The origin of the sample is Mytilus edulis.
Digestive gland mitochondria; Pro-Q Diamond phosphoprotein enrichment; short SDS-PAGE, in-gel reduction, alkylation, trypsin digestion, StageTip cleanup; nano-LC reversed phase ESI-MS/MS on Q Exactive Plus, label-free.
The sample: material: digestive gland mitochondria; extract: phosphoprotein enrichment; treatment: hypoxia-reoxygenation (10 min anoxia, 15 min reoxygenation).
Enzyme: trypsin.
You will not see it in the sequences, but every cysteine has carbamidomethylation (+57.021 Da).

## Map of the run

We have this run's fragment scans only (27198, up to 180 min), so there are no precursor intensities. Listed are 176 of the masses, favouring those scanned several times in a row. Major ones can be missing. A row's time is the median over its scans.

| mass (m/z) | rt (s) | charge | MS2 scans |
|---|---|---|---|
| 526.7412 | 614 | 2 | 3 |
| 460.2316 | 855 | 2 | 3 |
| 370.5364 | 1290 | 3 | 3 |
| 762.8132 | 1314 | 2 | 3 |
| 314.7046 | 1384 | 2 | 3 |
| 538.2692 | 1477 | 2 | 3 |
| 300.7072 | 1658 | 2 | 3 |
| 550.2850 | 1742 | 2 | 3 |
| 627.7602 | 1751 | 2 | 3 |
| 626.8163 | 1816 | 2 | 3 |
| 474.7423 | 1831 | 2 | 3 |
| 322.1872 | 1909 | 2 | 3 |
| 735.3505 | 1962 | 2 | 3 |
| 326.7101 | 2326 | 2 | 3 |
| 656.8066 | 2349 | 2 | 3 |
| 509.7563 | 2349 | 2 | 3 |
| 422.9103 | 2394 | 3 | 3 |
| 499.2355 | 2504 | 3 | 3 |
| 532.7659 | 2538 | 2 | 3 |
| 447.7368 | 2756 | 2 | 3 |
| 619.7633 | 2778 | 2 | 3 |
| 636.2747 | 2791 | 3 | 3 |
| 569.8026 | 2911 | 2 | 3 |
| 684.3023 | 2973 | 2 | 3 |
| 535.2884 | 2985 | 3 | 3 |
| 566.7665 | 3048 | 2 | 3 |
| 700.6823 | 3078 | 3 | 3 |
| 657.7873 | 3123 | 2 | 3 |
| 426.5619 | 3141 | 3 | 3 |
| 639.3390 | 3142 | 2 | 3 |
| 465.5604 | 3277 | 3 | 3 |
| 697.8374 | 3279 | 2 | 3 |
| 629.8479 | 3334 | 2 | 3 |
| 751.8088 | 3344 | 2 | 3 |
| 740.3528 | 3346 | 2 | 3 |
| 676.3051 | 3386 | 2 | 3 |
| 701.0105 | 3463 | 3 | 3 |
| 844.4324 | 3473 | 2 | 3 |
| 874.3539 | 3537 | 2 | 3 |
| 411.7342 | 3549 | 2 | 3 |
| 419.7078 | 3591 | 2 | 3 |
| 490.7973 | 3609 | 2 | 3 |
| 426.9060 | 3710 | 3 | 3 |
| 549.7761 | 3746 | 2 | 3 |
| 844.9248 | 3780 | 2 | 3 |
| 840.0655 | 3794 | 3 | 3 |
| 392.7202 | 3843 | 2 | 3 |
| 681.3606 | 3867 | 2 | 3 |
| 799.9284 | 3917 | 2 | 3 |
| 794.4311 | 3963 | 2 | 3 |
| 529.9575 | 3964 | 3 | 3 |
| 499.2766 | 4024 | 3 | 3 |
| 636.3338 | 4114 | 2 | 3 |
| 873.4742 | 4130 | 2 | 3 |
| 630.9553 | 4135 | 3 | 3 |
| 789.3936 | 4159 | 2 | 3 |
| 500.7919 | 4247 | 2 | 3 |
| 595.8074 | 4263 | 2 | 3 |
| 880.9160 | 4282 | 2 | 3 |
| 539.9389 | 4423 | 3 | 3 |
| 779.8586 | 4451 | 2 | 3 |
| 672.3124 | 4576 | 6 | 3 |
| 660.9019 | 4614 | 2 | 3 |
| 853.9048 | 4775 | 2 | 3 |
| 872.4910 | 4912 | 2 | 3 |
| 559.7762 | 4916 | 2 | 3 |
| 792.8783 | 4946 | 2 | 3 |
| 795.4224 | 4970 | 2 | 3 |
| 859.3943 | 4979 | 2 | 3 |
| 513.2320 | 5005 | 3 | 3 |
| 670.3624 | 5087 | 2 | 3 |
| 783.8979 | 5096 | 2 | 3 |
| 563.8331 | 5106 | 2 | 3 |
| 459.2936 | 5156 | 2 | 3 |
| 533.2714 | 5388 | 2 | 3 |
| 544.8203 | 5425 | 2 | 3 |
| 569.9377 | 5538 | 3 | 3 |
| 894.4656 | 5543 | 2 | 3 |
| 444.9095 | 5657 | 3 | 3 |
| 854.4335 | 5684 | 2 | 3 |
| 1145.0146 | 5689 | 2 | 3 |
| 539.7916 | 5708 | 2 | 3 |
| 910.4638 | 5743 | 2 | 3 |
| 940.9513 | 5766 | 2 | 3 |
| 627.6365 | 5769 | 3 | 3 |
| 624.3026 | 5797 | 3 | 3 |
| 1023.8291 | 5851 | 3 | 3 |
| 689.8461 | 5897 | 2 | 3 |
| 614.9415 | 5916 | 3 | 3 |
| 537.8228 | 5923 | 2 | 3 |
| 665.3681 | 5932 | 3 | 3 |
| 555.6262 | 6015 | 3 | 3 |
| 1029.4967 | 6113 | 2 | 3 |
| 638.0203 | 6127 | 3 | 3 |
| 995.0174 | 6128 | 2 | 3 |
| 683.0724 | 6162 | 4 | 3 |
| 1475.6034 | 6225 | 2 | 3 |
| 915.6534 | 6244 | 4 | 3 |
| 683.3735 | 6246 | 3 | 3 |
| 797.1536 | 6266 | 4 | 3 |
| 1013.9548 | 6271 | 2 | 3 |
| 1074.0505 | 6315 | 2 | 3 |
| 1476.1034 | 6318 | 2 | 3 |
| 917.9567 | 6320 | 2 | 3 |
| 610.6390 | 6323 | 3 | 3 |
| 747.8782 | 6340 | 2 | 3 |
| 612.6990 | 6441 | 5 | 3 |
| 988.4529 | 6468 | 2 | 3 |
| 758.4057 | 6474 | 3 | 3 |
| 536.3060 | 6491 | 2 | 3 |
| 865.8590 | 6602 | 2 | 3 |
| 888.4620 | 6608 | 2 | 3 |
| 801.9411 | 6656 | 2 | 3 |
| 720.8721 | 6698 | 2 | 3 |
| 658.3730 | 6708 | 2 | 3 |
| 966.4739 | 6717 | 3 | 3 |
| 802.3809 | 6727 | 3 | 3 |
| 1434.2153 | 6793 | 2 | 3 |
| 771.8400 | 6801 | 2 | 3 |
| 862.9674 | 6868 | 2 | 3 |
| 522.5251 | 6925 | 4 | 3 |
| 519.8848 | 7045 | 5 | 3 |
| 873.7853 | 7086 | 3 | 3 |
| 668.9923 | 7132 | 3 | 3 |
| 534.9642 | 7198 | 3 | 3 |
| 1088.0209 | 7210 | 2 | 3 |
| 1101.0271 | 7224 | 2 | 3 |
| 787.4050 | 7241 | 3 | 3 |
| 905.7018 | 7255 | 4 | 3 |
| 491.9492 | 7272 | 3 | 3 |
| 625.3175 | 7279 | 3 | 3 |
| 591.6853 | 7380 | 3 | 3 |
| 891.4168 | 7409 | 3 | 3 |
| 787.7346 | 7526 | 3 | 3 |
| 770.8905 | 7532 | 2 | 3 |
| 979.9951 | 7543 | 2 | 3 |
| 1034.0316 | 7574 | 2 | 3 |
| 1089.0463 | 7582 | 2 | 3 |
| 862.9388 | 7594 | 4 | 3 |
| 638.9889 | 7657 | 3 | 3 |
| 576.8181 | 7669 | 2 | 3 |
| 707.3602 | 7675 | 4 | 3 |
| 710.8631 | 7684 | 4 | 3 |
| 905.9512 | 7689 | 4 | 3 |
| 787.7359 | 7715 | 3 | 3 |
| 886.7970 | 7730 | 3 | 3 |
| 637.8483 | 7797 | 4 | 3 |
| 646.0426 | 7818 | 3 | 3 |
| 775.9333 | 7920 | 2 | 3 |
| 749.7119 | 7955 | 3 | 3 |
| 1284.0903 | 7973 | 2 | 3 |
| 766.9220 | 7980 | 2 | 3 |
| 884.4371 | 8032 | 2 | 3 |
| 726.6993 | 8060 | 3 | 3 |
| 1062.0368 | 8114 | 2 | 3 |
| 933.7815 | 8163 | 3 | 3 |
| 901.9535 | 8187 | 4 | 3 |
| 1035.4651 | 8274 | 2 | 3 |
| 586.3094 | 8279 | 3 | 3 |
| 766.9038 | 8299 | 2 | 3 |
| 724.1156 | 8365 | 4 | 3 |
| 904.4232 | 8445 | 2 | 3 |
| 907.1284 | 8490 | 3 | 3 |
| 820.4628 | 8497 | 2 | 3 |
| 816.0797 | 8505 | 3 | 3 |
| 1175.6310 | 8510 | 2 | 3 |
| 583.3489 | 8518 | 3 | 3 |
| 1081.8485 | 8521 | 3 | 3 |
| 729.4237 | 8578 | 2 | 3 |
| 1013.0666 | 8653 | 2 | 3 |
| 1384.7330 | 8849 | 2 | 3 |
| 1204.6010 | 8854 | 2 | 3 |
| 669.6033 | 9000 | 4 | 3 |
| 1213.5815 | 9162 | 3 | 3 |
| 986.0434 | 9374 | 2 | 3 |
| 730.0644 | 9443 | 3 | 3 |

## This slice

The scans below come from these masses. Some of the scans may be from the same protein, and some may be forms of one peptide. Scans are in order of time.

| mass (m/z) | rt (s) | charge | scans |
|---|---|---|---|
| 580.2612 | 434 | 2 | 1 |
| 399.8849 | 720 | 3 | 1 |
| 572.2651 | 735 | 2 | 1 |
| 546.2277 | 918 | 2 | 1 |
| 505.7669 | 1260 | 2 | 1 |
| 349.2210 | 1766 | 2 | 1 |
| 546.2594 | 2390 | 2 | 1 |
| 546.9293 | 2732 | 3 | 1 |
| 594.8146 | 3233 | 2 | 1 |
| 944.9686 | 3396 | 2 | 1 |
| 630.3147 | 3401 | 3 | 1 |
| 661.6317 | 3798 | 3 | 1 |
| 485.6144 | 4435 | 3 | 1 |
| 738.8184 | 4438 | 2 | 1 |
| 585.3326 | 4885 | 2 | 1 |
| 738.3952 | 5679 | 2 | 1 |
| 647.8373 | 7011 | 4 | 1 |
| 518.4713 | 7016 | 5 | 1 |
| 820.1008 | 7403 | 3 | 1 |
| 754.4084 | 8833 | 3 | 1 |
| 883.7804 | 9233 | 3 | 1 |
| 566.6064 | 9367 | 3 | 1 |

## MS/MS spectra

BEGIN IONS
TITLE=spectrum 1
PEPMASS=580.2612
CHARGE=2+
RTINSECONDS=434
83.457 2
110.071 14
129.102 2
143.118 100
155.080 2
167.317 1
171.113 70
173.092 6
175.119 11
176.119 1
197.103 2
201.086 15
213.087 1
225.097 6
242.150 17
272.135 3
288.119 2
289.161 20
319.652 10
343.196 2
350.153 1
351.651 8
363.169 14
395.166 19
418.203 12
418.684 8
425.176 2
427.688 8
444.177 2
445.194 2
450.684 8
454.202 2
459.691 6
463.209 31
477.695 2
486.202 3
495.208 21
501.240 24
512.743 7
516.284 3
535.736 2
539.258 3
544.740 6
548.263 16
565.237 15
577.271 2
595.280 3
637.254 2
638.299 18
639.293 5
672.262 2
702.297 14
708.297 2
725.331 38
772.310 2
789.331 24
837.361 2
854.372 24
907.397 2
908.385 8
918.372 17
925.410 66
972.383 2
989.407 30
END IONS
Shortlist:
1. AVAESHM(+15.99)ENR (99%)
From: Protein-serine/threonine kinase (MEDL_60338, A0A8S3US23)
Labelled peaks:
110.071 → imm H
143.118 → a2
171.113 → b2
173.092 → int. AE-CO
175.119 → y1
197.103 → int. SH-CO
201.086 → int. AE
225.097 → int. SH
242.150 → b3
272.135 → y2-NH3
288.119 → int. AES
289.161 → y2
319.652 → y5-CH4SO++
351.651 → y5++
363.169 → y6-CH4SO++
395.166 → y6++
418.203 → y3
425.176 → int. AESH
427.688 → y7-CH4SO++
450.684 → y7-H2O++
459.691 → y7++
463.209 → y8-CH4SO++
486.202 → y8-H2O++
495.208 → y8++
501.240 → y4-CH4SO
512.743 → y9-CH4SO++
535.736 → y9-H2O++
544.740 → y9++
548.263 → precursor-CH4SO++
565.237 → y4
577.271 → b6-H2O
595.280 → b6
638.299 → y5-CH4SO
702.297 → y5
725.331 → y6-CH4SO
772.310 → y6-NH3
789.331 → y6
854.372 → y7-CH4SO
918.372 → y7
925.410 → y8-CH4SO
972.383 → y8-NH3
989.407 → y8

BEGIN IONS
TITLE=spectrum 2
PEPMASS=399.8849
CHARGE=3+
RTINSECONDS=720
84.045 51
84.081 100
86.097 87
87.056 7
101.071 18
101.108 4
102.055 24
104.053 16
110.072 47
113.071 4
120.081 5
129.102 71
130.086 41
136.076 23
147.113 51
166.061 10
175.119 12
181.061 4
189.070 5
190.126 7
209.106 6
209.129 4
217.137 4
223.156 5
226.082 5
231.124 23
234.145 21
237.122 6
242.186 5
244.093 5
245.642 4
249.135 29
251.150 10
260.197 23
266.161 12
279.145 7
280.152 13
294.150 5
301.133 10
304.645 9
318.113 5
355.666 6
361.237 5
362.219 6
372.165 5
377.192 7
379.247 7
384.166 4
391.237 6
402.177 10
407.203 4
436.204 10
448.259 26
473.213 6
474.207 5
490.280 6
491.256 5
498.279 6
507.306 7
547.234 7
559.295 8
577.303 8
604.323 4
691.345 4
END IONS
Shortlist:
1. KHLQNEGMIK (99%)
From: Protein-serine/threonine kinase (MEDL_60338, A0A8S3US23)
Labelled peaks:
84.045 → imm E-H2O
84.081 → imm K-NH3
86.097 → imm L/I
87.056 → imm N
101.071 → imm Q
101.108 → a1
102.055 → imm E
104.053 → imm M
110.072 → imm H
129.102 → y1-H2O
130.086 → y1-NH3
147.113 → y1
189.070 → int. GM
190.126 → b3++
223.156 → int. HL-CO
226.082 → int. NE-H2O
242.186 → y2-H2O
244.093 → int. NE
245.642 → b4-NH3++
249.135 → b2-NH3
251.150 → int. HL
260.197 → y2
266.161 → b2
280.152 → y5-H2O++
318.113 → int. EGM
361.237 → b3-H2O
362.219 → b3-NH3
379.247 → b3
391.237 → y3
448.259 → y4
490.280 → b4-NH3
507.306 → b4
559.295 → y5-H2O
577.303 → y5
604.323 → b5-NH3
691.345 → y6

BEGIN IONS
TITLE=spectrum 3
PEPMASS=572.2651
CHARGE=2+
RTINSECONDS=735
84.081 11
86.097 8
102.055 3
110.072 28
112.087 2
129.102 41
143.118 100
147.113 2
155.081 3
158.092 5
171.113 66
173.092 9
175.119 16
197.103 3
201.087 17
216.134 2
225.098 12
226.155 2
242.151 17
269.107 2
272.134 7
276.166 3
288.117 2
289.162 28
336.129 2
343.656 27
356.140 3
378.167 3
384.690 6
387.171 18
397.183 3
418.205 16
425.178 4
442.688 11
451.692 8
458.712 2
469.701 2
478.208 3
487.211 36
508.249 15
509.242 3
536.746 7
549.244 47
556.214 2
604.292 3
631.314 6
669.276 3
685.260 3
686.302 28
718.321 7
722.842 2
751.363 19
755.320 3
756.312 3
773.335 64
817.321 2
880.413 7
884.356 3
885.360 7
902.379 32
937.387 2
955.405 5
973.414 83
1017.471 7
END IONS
Against scan 1, the neutral mass is about 15.99 Da lighter. The peaks in common include scan 1's b2, b3, y1, y2 and y3. Shifted by that mass, divided by the ion's charge: scan 1's y4 to 549.244, y5 to 686.302, y5++ to 343.656, y6 to 773.335, y6++ to 387.171.
Shortlist:
1. AVAESHMENR (99%)
From: Protein-serine/threonine kinase (MEDL_60338, A0A8S3US23)
Labelled peaks:
102.055 → imm E
110.072 → imm H
112.087 → imm R-NH3
143.118 → a2
158.092 → y1-NH3
171.113 → b2
173.092 → int. AE-CO
175.119 → y1
197.103 → int. SH-CO
201.087 → int. AE
225.098 → int. SH
242.151 → b3
269.107 → int. HM
272.134 → y2-NH3
288.117 → int. AES
289.162 → y2
343.656 → y5++
356.140 → int. SHM
378.167 → y6-H2O++
387.171 → y6++
418.205 → y3
425.178 → int. AESH
442.688 → y7-H2O++
451.692 → y7++
478.208 → y8-H2O++
487.211 → y8++
536.746 → y9++
549.244 → y4
669.276 → y5-NH3
686.302 → y5
755.320 → y6-H2O
756.312 → y6-NH3
773.335 → y6
885.360 → y7-NH3
902.379 → y7
955.405 → y8-H2O
973.414 → y8

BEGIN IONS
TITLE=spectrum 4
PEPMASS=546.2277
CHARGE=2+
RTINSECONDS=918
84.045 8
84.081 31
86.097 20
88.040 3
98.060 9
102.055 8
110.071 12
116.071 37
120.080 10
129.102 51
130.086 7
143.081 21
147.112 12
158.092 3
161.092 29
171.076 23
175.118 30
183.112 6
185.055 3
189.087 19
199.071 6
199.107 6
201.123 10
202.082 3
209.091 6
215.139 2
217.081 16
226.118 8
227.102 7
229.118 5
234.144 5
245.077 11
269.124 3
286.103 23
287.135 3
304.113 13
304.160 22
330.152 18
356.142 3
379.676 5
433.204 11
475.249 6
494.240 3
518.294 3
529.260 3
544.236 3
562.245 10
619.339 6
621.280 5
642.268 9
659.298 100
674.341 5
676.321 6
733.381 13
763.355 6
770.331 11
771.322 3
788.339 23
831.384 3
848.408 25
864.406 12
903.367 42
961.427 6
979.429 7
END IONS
Shortlist:
1. STDEPEEER (99%)
From: Presenilin (MEDL_37426, A0A8S3STJ9)
Labelled peaks:
84.045 → imm E-H2O
88.040 → imm D
102.055 → imm E
158.092 → y1-NH3
161.092 → a2
171.076 → b2-H2O
175.118 → y1
189.087 → b2
199.071 → int. TD-H2O
199.107 → int. EP-CO
209.091 → int. EP-H2O
217.081 → int. TD
227.102 → int. EP
245.077 → int. DE
286.103 → b3-H2O
287.135 → y2-NH3
304.113 → b3
304.160 → y2
330.152 → y5++
356.142 → int. EPE
433.204 → y3
544.236 → y4-H2O
562.245 → y4
642.268 → y5-NH3
659.298 → y5
770.331 → y6-H2O
788.339 → y6
903.367 → y7

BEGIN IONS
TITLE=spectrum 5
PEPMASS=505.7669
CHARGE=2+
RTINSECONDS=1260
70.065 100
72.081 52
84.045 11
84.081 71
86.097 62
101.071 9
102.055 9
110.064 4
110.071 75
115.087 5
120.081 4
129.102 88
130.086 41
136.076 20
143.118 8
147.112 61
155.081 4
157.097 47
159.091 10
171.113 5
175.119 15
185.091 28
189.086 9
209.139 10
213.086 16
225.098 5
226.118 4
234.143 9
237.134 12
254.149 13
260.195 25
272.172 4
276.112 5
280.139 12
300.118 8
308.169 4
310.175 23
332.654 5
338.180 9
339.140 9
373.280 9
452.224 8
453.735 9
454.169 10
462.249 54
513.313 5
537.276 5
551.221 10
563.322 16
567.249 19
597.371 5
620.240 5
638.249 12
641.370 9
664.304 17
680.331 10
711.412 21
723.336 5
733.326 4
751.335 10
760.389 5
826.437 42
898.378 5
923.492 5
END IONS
Shortlist:
1. SPDNSHLLK (99%)
From: Protein-serine/threonine kinase (MEDL_60338, A0A8S3US23)
Labelled peaks:
70.065 → imm P
84.081 → imm K-NH3
86.097 → imm L/I
110.071 → imm H
129.102 → y1-H2O
130.086 → y1-NH3
147.112 → y1
157.097 → a2
185.091 → b2
213.086 → int. PD
225.098 → int. SH
260.195 → y2
300.118 → b3
338.180 → int. SHL
339.140 → int. NSH
373.280 → y3
452.224 → int. NSHL
453.735 → y8-NH3++
454.169 → int. DNSH
462.249 → y8++
551.221 → int. PDNSH
597.371 → y5
620.240 → b6-H2O
638.249 → b6
664.304 → int. PDNSHL
711.412 → y6
723.336 → a7
733.326 → b7-H2O
751.335 → b7
826.437 → y7
923.492 → y8

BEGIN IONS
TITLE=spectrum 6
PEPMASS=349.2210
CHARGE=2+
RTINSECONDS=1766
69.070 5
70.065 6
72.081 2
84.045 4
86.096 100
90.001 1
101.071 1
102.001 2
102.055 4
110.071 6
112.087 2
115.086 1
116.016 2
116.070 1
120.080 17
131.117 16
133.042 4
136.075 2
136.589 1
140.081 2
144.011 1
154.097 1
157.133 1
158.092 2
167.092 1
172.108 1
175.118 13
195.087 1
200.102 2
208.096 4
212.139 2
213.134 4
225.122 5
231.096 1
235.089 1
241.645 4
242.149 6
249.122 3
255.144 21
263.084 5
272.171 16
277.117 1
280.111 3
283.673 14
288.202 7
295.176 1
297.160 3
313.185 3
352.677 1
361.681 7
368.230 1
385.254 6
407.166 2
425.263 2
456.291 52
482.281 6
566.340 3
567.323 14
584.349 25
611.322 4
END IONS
Shortlist: not identified

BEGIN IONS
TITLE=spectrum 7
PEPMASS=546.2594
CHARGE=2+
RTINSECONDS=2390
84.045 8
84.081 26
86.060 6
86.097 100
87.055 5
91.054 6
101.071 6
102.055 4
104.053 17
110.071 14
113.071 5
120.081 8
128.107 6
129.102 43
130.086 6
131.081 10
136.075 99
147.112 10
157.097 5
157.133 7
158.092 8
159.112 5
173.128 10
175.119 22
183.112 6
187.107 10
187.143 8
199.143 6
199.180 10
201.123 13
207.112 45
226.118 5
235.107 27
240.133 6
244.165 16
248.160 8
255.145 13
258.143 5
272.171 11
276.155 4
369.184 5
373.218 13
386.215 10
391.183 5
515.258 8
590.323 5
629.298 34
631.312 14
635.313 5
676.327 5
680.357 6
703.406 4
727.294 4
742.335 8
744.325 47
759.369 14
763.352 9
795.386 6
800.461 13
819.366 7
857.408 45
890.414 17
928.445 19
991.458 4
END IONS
Shortlist:
1. YALDNENPR (99%)
From: Protein NATD1 (MEDL_37163, A0A8S3SWA7)
Labelled peaks:
84.045 → imm E-H2O
86.097 → imm L/I
87.055 → imm N
102.055 → imm E
136.075 → imm Y
158.092 → y1-NH3
175.119 → y1
207.112 → a2
235.107 → b2
255.145 → y2-NH3
272.171 → y2
369.184 → y3-NH3
386.215 → y3
515.258 → y4
629.298 → y5
727.294 → y6-NH3
744.325 → y6
857.408 → y7
928.445 → y8

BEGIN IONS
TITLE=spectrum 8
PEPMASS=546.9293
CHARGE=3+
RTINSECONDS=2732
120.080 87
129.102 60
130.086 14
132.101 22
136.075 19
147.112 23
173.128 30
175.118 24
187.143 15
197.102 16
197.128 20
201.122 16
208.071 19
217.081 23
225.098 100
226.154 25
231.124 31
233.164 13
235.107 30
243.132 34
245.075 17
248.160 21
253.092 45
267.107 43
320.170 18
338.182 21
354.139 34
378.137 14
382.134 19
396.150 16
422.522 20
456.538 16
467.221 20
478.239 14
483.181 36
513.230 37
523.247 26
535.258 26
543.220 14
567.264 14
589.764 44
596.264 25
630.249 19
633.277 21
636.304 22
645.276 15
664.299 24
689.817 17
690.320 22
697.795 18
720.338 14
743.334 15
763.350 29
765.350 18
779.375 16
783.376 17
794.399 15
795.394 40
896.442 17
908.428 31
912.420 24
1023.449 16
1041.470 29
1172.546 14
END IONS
Shortlist:
1. ISHEEFTGPKHDEL (99%)
From: peptidylprolyl isomerase (MEDL_39664, A0A8S3T477)
Labelled peaks:
120.080 → imm F
132.101 → y1
173.128 → a2
201.122 → b2
243.132 → y2-H2O
320.170 → b3-H2O
338.182 → b3
354.139 → int. SHE
378.137 → int. HEE-H2O
382.134 → int. HDE
396.150 → int. HEE
467.221 → b4
478.239 → int. PKHD
483.181 → int. SHEE
513.230 → y4
543.220 → int. HEEF
596.264 → b5
689.817 → b12++
690.320 → b12++ iso1
743.334 → b6
763.350 → y13++
795.394 → y7
896.442 → y8
1172.546 → y10

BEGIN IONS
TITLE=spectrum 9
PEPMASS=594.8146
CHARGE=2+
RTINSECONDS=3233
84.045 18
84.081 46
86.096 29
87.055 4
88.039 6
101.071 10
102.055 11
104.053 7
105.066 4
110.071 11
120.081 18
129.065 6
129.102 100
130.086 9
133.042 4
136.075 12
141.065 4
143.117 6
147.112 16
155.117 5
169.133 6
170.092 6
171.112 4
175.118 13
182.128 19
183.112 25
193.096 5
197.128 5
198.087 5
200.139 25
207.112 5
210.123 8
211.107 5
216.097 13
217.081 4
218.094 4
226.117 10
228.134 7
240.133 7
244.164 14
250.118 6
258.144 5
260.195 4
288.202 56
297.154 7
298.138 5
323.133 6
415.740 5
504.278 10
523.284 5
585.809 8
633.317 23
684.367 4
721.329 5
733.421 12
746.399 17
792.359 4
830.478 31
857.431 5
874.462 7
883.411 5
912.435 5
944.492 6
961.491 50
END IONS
Shortlist:
1. QVSQIETDLR (99%)
From: V-type proton ATPase subunit C (MEDL_39104, A0A8S3T543)
Labelled peaks:
84.045 → imm E-H2O
86.096 → imm L/I
88.039 → imm D
101.071 → a1
102.055 → imm E
175.118 → y1
200.139 → a2
210.123 → b2-H2O
211.107 → b2-NH3
228.134 → b2
288.202 → y2
297.154 → b3-H2O
298.138 → b3-NH3
504.278 → y4
585.809 → precursor-H2O++
633.317 → y5
746.399 → y6
857.431 → y7-NH3
874.462 → y7
883.411 → b8-H2O
961.491 → y8

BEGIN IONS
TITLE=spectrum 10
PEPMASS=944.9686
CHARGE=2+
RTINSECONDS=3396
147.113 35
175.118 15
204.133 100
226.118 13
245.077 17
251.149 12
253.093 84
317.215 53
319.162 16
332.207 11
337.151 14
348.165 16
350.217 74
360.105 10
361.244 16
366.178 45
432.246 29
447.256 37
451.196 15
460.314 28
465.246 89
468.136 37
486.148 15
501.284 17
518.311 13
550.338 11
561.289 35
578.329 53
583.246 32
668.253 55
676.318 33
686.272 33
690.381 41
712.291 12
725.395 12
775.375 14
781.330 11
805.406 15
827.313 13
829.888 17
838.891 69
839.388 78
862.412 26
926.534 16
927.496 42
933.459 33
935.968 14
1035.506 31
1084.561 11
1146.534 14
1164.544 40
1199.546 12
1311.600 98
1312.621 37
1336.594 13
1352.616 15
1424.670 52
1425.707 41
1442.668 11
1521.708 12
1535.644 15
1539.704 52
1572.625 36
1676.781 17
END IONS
Shortlist:
1. VLHDLFETEDKDKDGK (99%)
From: peptidylprolyl isomerase (MEDL_39664, A0A8S3T477)
Labelled peaks:
147.113 → y1
204.133 → y2
245.077 → int. ED
251.149 → int. LH
253.093 → int. HD
319.162 → y3
332.207 → b3-H2O
350.217 → b3
366.178 → int. LHD
447.256 → y4
465.246 → b4
550.338 → a5
578.329 → b5
690.381 → y6
725.395 → b6
805.406 → y7
829.888 → y14-H2O++
838.891 → y14++
839.388 → y14++ iso1
935.968 → precursor-H2O++
1035.506 → y9
1146.534 → y10-H2O
1164.544 → y10
1199.546 → b10
1311.600 → y11
1424.670 → y12
1442.668 → b12
1521.708 → y13-H2O
1539.704 → y13
1676.781 → y14

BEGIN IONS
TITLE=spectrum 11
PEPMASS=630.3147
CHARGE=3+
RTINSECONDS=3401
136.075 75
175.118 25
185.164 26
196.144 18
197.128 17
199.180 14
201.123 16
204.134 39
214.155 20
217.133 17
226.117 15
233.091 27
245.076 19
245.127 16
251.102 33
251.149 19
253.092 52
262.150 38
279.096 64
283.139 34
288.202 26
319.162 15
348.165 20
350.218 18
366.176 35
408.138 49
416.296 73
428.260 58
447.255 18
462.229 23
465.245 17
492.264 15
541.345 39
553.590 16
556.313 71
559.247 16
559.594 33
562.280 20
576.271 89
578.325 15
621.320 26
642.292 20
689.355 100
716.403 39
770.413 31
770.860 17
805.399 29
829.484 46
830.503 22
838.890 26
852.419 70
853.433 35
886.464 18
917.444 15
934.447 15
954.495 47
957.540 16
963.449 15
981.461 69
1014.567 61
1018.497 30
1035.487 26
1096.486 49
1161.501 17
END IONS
The same neutral mass as scan 10, at another charge and at about the same time. The peaks in common include that scan's b4, b5, y2, y3, y4, y7, y9 and y14++.
Shortlist:
1. VLHDLFETEDKDKDGK (90%)
From: peptidylprolyl isomerase (MEDL_39664, A0A8S3T477)
Labelled peaks:
185.164 → a2
204.134 → y2
319.162 → y3
350.218 → b3
447.255 → y4
465.245 → b4
559.594 → y14+++
562.280 → y5
578.325 → b5
805.399 → y7
838.890 → y14++
934.447 → y8
1035.487 → y9
Probable second peptide in the scan: YDEYLNAESR/2 at m/z 630.28, with y1 175.118, y2 262.150, b2 279.096, b3 408.138, y4 462.229, y5 576.271, y6 689.355, y7 852.419, y8 981.461, y9 1096.486

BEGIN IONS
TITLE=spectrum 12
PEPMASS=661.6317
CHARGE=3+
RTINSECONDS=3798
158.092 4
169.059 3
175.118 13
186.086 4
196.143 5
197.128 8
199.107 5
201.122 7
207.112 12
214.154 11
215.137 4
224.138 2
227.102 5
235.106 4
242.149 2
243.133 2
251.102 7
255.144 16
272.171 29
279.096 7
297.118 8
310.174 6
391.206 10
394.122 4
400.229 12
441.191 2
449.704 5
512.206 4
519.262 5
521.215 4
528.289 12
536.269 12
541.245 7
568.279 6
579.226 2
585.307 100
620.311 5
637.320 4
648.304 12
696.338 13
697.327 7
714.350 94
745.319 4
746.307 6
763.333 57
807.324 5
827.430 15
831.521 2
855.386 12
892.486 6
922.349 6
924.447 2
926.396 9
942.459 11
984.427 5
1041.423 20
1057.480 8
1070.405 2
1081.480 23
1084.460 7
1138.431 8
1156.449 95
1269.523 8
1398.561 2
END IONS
Shortlist:
1. SFRQEDYDDLEGQQPR (99%)
From: Presenilin (MEDL_37426, A0A8S3STJ9)
Labelled peaks:
158.092 → y1-NH3
175.118 → y1
186.086 → int. GQ
207.112 → a2
215.137 → int. LE-CO
235.106 → b2
243.133 → int. LE
251.102 → int. DY-CO
255.144 → y2-NH3
272.171 → y2
279.096 → int. DY
391.206 → b3
394.122 → int. DYD
400.229 → y3
512.206 → b8-H2O++
519.262 → b4
521.215 → b8++
528.289 → y4
568.279 → y5-NH3
585.307 → y5
620.311 → a5
648.304 → b5
696.338 → y6-H2O
697.327 → y6-NH3
714.350 → y6
745.319 → b6-H2O
746.307 → b6-NH3
763.333 → b6
827.430 → y7
924.447 → y8-H2O
926.396 → b7
942.459 → y8
1041.423 → b8
1057.480 → y9
1138.431 → b9-H2O
1156.449 → b9
1269.523 → b10
1398.561 → b11
Probable second peptide in the scan: QLPESMTPEYK/2 at m/z 661.81, with b2 242.149, y2 310.174, y4 536.269, y5 637.320, y7 855.386, y8 984.427, y9 1081.480

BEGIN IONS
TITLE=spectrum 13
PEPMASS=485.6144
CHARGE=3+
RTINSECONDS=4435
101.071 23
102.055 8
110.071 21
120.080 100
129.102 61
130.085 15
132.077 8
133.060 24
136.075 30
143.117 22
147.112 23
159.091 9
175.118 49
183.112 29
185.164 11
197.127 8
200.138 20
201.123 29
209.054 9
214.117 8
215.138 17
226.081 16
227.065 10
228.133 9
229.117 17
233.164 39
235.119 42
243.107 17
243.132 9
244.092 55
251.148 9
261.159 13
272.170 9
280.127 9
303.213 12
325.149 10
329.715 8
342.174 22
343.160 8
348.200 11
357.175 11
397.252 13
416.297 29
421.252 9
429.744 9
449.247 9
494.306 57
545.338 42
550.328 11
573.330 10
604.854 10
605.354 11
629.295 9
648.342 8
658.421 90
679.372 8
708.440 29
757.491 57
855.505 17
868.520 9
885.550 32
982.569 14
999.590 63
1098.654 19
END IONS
Shortlist:
1. IDQVNQVLELKR (99%)
From: COP9 signalosome complex subunit 2 (MEDL_5349, A0A8S3Q247)
Labelled peaks:
101.071 → imm Q
102.055 → imm E
175.118 → y1
200.138 → y3-NH3++
201.123 → a2
229.117 → b2
303.213 → y2
329.715 → y5++
342.174 → int. QVN
343.160 → int. DQV
357.175 → b3
416.297 → y3
545.338 → y4
604.854 → y10-H2O++
605.354 → y10-NH3++
658.421 → y5
757.491 → y6
868.520 → y7-NH3
885.550 → y7
982.569 → y8-NH3
999.590 → y8
1098.654 → y9

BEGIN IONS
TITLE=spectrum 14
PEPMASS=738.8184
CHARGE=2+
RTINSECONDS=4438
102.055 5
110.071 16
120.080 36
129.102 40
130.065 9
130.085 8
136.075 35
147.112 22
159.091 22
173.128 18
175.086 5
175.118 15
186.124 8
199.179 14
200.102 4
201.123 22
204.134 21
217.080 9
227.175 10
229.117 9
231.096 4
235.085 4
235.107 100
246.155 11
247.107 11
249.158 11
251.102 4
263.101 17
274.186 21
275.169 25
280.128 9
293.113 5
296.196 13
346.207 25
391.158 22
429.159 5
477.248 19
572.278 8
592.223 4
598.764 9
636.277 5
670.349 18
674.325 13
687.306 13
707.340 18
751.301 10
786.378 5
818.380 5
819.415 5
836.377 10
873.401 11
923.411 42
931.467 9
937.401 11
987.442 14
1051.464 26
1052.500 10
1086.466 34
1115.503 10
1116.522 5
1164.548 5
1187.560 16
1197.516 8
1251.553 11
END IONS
Shortlist:
1. DFQYSETEMAAGK (99%)
From: V-type proton ATPase subunit C (MEDL_39104, A0A8S3T543)
Labelled peaks:
102.055 → imm E
120.080 → imm F
129.102 → y1-H2O
130.085 → y1-NH3
136.075 → imm Y
147.112 → y1
186.124 → y2-H2O
200.102 → int. AAG
204.134 → y2
217.080 → int. SE
231.096 → int. ET
235.107 → a2
251.102 → int. YS
263.101 → b2
275.169 → y3
346.207 → y4
391.158 → b3
477.248 → y5
598.764 → y11-H2O++
707.340 → y7
836.377 → y8
923.411 → y9
1086.466 → y10
1197.516 → y11-NH3

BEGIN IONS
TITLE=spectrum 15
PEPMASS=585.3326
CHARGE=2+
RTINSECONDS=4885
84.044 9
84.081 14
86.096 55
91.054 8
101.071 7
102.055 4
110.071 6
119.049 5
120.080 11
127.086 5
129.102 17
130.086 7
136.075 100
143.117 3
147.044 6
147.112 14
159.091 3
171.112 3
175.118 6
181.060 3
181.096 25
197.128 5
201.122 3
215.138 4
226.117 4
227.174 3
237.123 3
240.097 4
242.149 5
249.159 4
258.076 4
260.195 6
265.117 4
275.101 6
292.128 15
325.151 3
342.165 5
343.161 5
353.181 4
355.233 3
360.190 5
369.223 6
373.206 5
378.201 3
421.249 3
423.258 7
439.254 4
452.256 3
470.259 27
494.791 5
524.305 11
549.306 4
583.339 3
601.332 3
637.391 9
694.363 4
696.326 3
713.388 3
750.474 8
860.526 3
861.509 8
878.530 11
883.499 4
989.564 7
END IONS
Shortlist:
1. YQQLLTYIK (99%)
From: COP9 signalosome complex subunit 2 (MEDL_5349, A0A8S3Q247)
Labelled peaks:
84.044 → imm Q-NH3
84.081 → imm K-NH3
86.096 → imm L/I
101.071 → imm Q
129.102 → y1-H2O
130.086 → y1-NH3
136.075 → imm Y
147.112 → y1
197.128 → int. LT-H2O
215.138 → int. LT
227.174 → int. LL
237.123 → int. TY-CO
242.149 → int. QL
260.195 → y2
265.117 → int. TY
275.101 → b2-NH3
292.128 → b2
355.233 → int. QLL
360.190 → int. LTY-H2O
378.201 → int. LTY
423.258 → y3
494.791 → y8-H2O++
524.305 → y4
637.391 → y5
750.474 → y6
860.526 → y7-H2O
861.509 → y7-NH3
878.530 → y7
989.564 → y8-NH3

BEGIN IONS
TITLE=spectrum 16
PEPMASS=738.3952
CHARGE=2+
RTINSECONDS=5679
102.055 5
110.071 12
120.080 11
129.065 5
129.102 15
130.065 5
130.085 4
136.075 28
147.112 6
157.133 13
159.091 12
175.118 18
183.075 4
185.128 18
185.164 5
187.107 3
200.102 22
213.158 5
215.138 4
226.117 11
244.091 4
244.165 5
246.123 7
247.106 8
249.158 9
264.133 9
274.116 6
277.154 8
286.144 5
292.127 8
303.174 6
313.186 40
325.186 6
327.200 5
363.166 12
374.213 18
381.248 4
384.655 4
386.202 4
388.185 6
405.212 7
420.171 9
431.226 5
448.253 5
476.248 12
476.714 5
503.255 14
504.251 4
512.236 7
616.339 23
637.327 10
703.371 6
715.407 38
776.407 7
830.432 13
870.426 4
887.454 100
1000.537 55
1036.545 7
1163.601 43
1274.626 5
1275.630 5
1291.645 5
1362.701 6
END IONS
Shortlist:
1. IAQYLGDVLEAQR (99%)
From: V-type proton ATPase subunit C (MEDL_39104, A0A8S3T543)
Labelled peaks:
102.055 → imm E
136.075 → imm Y
157.133 → a2
175.118 → y1
185.128 → b2
185.164 → int. VL-CO
200.102 → int. AQ
213.158 → int. VL
249.158 → int. YL-CO
264.133 → int. QY-CO
277.154 → int. YL
292.127 → int. QY
303.174 → y2
313.186 → b3
363.166 → int. AQY
374.213 → y3
405.212 → int. QYL
448.253 → a4
476.248 → b4
503.255 → y4
616.339 → y5
637.327 → y11-H2O++
715.407 → y6
830.432 → y7
870.426 → y8-NH3
887.454 → y8
1000.537 → y9
1163.601 → y10
1274.626 → y11-NH3
1275.630 → y11-NH3 iso1
1362.701 → y12

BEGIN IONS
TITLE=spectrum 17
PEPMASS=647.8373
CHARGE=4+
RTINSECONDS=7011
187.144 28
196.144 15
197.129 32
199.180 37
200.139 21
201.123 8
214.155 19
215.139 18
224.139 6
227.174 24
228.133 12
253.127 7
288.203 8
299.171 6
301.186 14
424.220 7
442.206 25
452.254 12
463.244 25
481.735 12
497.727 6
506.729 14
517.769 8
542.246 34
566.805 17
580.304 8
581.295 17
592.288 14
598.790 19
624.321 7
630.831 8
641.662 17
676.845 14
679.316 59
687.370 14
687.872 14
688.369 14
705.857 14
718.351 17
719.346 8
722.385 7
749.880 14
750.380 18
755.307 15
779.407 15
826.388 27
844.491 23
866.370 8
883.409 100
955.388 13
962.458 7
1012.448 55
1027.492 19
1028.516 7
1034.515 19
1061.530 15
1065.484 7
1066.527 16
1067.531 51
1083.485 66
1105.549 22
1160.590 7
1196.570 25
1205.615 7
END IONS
Shortlist:
1. QLLDEHKDVVTLLAEGFSECRK via the M+1 peak (90%)
From: Protein-serine/threonine kinase (MEDL_60338, A0A8S3US23)
Labelled peaks:
187.144 → int. TL-CO
197.129 → int. TL-H2O
199.180 → int. LL-CO
201.123 → int. VT
214.155 → a2
215.139 → int. TL
224.139 → b2-H2O
227.174 → int. LL
424.220 → b7-NH3++
442.206 → y7++
452.254 → b4-H2O
463.244 → y3
481.735 → b8-NH3++
497.727 → y8-H2O++
506.729 → y8++
542.246 → y9++
580.304 → b10-H2O++
581.295 → b5-H2O
592.288 → y4
598.790 → y10++
630.831 → b11-H2O++
679.316 → y5
687.370 → b12-H2O++
687.872 → b12-NH3++
688.369 → b12-NH3++ iso1
705.857 → y12++
718.351 → b6-H2O
826.388 → y6
883.409 → y7
962.458 → b8-NH3
1012.448 → y8
1061.530 → b9-NH3
1065.484 → y9-H2O
1083.485 → y9
1160.590 → b10-NH3
1196.570 → y10

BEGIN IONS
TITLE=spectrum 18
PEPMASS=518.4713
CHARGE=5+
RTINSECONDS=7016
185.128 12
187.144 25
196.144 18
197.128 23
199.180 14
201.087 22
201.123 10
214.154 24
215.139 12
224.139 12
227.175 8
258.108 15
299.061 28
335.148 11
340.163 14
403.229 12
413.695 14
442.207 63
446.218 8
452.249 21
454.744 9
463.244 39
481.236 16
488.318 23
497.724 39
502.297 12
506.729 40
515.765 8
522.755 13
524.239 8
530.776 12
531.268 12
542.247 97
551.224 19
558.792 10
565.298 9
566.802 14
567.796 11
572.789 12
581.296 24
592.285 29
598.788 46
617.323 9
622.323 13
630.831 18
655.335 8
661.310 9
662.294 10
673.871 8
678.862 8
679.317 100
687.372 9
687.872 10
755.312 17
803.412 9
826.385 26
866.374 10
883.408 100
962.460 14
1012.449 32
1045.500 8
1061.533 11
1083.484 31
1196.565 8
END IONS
Shortlist:
1. QLLDEHKDVVTLLAEGFSECRK via the M+1 peak (90%)
From: Protein-serine/threonine kinase (MEDL_60338, A0A8S3US23)
Labelled peaks:
185.128 → int. LA
187.144 → int. TL-CO
197.128 → int. TL-H2O
199.180 → int. LL-CO
201.087 → int. AE
201.123 → int. VT
214.154 → a2
215.139 → int. TL
224.139 → b2-H2O
227.175 → int. LL
258.108 → int. AEG
340.163 → y5++
413.695 → y6++
442.207 → y7++
446.218 → y3-NH3
452.249 → b4-H2O
463.244 → y3
481.236 → b8-H2O++
497.724 → y8-H2O++
506.729 → y8++
530.776 → b9-H2O++
531.268 → b9-NH3++
542.247 → y9++
581.296 → b5-H2O
592.285 → y4
598.788 → y10++
630.831 → b11-H2O++
655.335 → y11++
661.310 → y5-H2O
662.294 → y5-NH3
679.317 → y5
687.372 → b12-H2O++
687.872 → b12-NH3++
826.385 → y6
866.374 → y7-NH3
883.408 → y7
962.460 → b8-NH3
1012.449 → y8
1083.484 → y9
1196.565 → y10

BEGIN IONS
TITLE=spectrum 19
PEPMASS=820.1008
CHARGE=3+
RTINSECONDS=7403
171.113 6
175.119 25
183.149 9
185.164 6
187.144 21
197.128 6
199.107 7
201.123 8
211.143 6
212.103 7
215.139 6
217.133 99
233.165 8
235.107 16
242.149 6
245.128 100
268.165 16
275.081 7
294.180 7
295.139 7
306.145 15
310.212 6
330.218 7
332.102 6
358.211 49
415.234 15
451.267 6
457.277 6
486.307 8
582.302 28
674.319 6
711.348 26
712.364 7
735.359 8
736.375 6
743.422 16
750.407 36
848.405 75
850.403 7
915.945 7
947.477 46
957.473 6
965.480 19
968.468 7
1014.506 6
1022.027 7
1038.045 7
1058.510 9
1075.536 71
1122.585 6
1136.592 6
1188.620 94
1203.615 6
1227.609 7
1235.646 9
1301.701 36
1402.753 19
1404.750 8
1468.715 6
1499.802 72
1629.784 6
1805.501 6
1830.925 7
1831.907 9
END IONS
Shortlist:
1. GLPFIVGCNPTILQVHEMYIR via the M+1 peak (99%)
From: Protein-serine/threonine kinase (MEDL_60338, A0A8S3US23)
Labelled peaks:
171.113 → b2
175.119 → y1
183.149 → int. LP-CO
187.144 → int. TI-CO
197.128 → int. TI-H2O
199.107 → int. PT
211.143 → int. LP
212.103 → int. NP
215.139 → int. TI
217.133 → int. PF-CO
242.149 → int. LQ
245.128 → int. PF
268.165 → b3
275.081 → int. CN
332.102 → int. GCN
358.211 → int. LPF
415.234 → b4
451.267 → y3
457.277 → int. PFIV
582.302 → y4
711.348 → y5
750.407 → y12++
848.405 → y6
915.945 → y15++
947.477 → y7
965.480 → y16++
1022.027 → y17++
1058.510 → y8-NH3
1075.536 → y8
1188.620 → y9
1301.701 → y10
1402.753 → y11
1499.802 → y12

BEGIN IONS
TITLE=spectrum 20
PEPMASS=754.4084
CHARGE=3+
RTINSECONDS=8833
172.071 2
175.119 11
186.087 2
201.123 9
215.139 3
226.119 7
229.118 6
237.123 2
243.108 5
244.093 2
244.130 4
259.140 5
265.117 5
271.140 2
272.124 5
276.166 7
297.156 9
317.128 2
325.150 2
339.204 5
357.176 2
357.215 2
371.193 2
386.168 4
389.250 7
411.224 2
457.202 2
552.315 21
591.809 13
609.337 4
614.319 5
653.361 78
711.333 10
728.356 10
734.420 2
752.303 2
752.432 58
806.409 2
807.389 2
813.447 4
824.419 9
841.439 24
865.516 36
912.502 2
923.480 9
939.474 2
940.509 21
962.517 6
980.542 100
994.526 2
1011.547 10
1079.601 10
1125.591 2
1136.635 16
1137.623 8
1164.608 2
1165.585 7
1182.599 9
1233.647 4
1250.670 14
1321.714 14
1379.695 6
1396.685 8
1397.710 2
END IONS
Shortlist:
1. DKLQENLVANGVDLVTYLTR (99%)
From: V-type proton ATPase subunit C (MEDL_39104, A0A8S3T543)
Labelled peaks:
172.071 → int. NG
175.119 → y1
186.087 → int. AN
201.123 → int. VT
215.139 → int. LT
226.119 → b2-H2O
229.118 → int. DL
237.123 → int. TY-CO
243.108 → int. ANG
244.093 → int. EN
244.130 → b2
259.140 → y2-NH3
265.117 → int. TY
271.140 → int. NGV
272.124 → int. GVD
276.166 → y2
339.204 → b3-H2O
357.176 → int. ENL
357.215 → b3
371.193 → int. LQE
386.168 → int. NGVD
389.250 → y3
552.315 → y4
591.809 → b11++
614.319 → b5
653.361 → y5
711.333 → b6-NH3
728.356 → b6
734.420 → y6-H2O
752.432 → y6
813.447 → a7
824.419 → b7-NH3
841.439 → b7
865.516 → y7
923.480 → b8-NH3
940.509 → b8
962.517 → y8-H2O
980.542 → y8
994.526 → b9-NH3
1011.547 → b9
1079.601 → y9
1125.591 → b10
1136.635 → y10
1164.608 → b11-H2O
1165.585 → b11-NH3
1182.599 → b11
1233.647 → y11-NH3
1250.670 → y11
1321.714 → y12
1379.695 → b13-NH3
1396.685 → b13

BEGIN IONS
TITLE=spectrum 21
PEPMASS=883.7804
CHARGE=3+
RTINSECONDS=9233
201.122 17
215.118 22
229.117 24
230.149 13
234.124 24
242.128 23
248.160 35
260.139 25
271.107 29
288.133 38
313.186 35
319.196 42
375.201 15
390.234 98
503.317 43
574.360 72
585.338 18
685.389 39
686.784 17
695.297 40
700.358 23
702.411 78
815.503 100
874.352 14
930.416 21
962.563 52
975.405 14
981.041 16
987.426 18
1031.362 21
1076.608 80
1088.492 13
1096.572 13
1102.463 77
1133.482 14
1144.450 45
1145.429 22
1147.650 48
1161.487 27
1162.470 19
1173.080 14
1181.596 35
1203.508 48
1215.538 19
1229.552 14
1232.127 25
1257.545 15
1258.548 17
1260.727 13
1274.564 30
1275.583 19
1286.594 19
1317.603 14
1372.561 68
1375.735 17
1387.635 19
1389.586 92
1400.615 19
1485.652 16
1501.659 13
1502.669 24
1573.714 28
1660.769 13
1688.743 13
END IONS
Shortlist:
1. WTGDDDDRSLIDLANFLQAIAATK (99%)
From: Mitochondrial import inner membrane translocase subunit TIM50 (MEDL_65062, A0A8S3V7C5)
Labelled peaks:
201.122 → int. SL
229.117 → int. ID
230.149 → y2-H2O
248.160 → y2
260.139 → a2
288.133 → b2
313.186 → int. LQA
319.196 → y3
375.201 → int. NFL
390.234 → y4
503.317 → y5
574.360 → y6
685.389 → y7-NH3
686.784 → b12-NH3++
695.297 → b12++
702.411 → y7
815.503 → y8
962.563 → y9
1031.362 → b9-NH3
1076.608 → y10
1133.482 → a10
1144.450 → b10-NH3
1147.650 → y11
1161.487 → b10
1173.080 → y22-NH3++
1181.596 → y22++
1232.127 → y23++
1257.545 → b11-NH3
1258.548 → b11-NH3 iso1
1260.727 → y12
1274.564 → b11
1372.561 → b12-NH3
1389.586 → b12
1485.652 → b13-NH3
1502.669 → b13
1573.714 → b14

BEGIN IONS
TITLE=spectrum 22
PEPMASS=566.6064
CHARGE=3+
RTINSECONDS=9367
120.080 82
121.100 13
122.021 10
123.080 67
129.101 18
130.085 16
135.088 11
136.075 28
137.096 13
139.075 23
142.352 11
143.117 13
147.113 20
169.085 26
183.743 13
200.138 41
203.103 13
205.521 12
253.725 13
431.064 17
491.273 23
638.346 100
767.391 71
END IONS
Shortlist: no confident match

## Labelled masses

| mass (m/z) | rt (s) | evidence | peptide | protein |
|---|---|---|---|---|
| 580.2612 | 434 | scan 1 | AVAESHM(+15.99)ENR | Protein-serine/threonine kinase (A0A8S3US23) |
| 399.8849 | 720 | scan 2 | KHLQNEGMIK | Protein-serine/threonine kinase (A0A8S3US23) |
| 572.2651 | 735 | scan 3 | AVAESHMENR | Protein-serine/threonine kinase (A0A8S3US23) |
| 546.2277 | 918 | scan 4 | STDEPEEER | Presenilin (A0A8S3STJ9) |
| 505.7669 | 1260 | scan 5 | SPDNSHLLK | Protein-serine/threonine kinase (A0A8S3US23) |
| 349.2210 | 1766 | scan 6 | not assigned | - |
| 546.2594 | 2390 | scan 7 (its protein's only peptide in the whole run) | YALDNENPR | Protein NATD1 (A0A8S3SWA7) (rests on one peptide) |
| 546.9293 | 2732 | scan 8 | ISHEEFTGPKHDEL | peptidylprolyl isomerase (A0A8S3T477) |
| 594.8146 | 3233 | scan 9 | QVSQIETDLR | V-type proton ATPase subunit C (A0A8S3T543) |
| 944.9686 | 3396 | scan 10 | VLHDLFETEDKDKDGK | peptidylprolyl isomerase (A0A8S3T477) |
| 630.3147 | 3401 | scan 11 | VLHDLFETEDKDKDGK | peptidylprolyl isomerase (A0A8S3T477) |
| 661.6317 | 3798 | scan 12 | SFRQEDYDDLEGQQPR | Presenilin (A0A8S3STJ9) |
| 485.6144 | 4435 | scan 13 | IDQVNQVLELKR | COP9 signalosome complex subunit 2 (A0A8S3Q247) |
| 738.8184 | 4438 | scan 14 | DFQYSETEMAAGK | V-type proton ATPase subunit C (A0A8S3T543) |
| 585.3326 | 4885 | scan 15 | YQQLLTYIK | COP9 signalosome complex subunit 2 (A0A8S3Q247) |
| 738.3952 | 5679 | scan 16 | IAQYLGDVLEAQR | V-type proton ATPase subunit C (A0A8S3T543) |
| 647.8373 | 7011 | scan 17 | QLLDEHKDVVTLLAEGFSECRK via the M+1 peak | Protein-serine/threonine kinase (A0A8S3US23) |
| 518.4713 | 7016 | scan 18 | QLLDEHKDVVTLLAEGFSECRK via the M+1 peak | Protein-serine/threonine kinase (A0A8S3US23) |
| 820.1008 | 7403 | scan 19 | GLPFIVGCNPTILQVHEMYIR via the M+1 peak | Protein-serine/threonine kinase (A0A8S3US23) |
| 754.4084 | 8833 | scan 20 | DKLQENLVANGVDLVTYLTR | V-type proton ATPase subunit C (A0A8S3T543) |
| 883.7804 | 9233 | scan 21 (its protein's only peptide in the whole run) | WTGDDDDRSLIDLANFLQAIAATK | Mitochondrial import inner membrane translocase subunit TIM50 (A0A8S3V7C5) (rests on one peptide) |
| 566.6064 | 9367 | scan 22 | not assigned | - |

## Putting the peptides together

- Scans 1, 2, 3, 5, 17, 18 and 19: 5 peptides of Protein-serine/threonine kinase (MEDL_60338, A0A8S3US23). These scans cover residues 77-85, 107-127, 153-183 and 279-288 of its 308 residues.
- Scans 4 and 12: 2 peptides of Presenilin (MEDL_37426, A0A8S3STJ9). These scans cover residues 29-44 and 403-411 of its 499 residues.
- Scans 8, 10 and 11: 2 peptides of peptidylprolyl isomerase (MEDL_39664, A0A8S3T477). These scans cover residues 139-168 of its 168 residues.
- Scans 9, 14, 16 and 20: 4 peptides of V-type proton ATPase subunit C (MEDL_39104, A0A8S3T543). These scans cover residues 42-74, 98-107 and 220-232 of its 352 residues.
- Scans 13 and 15: 2 peptides of COP9 signalosome complex subunit 2 (MEDL_5349, A0A8S3Q247). These scans cover residues 86-94 and 396-407 of its 436 residues.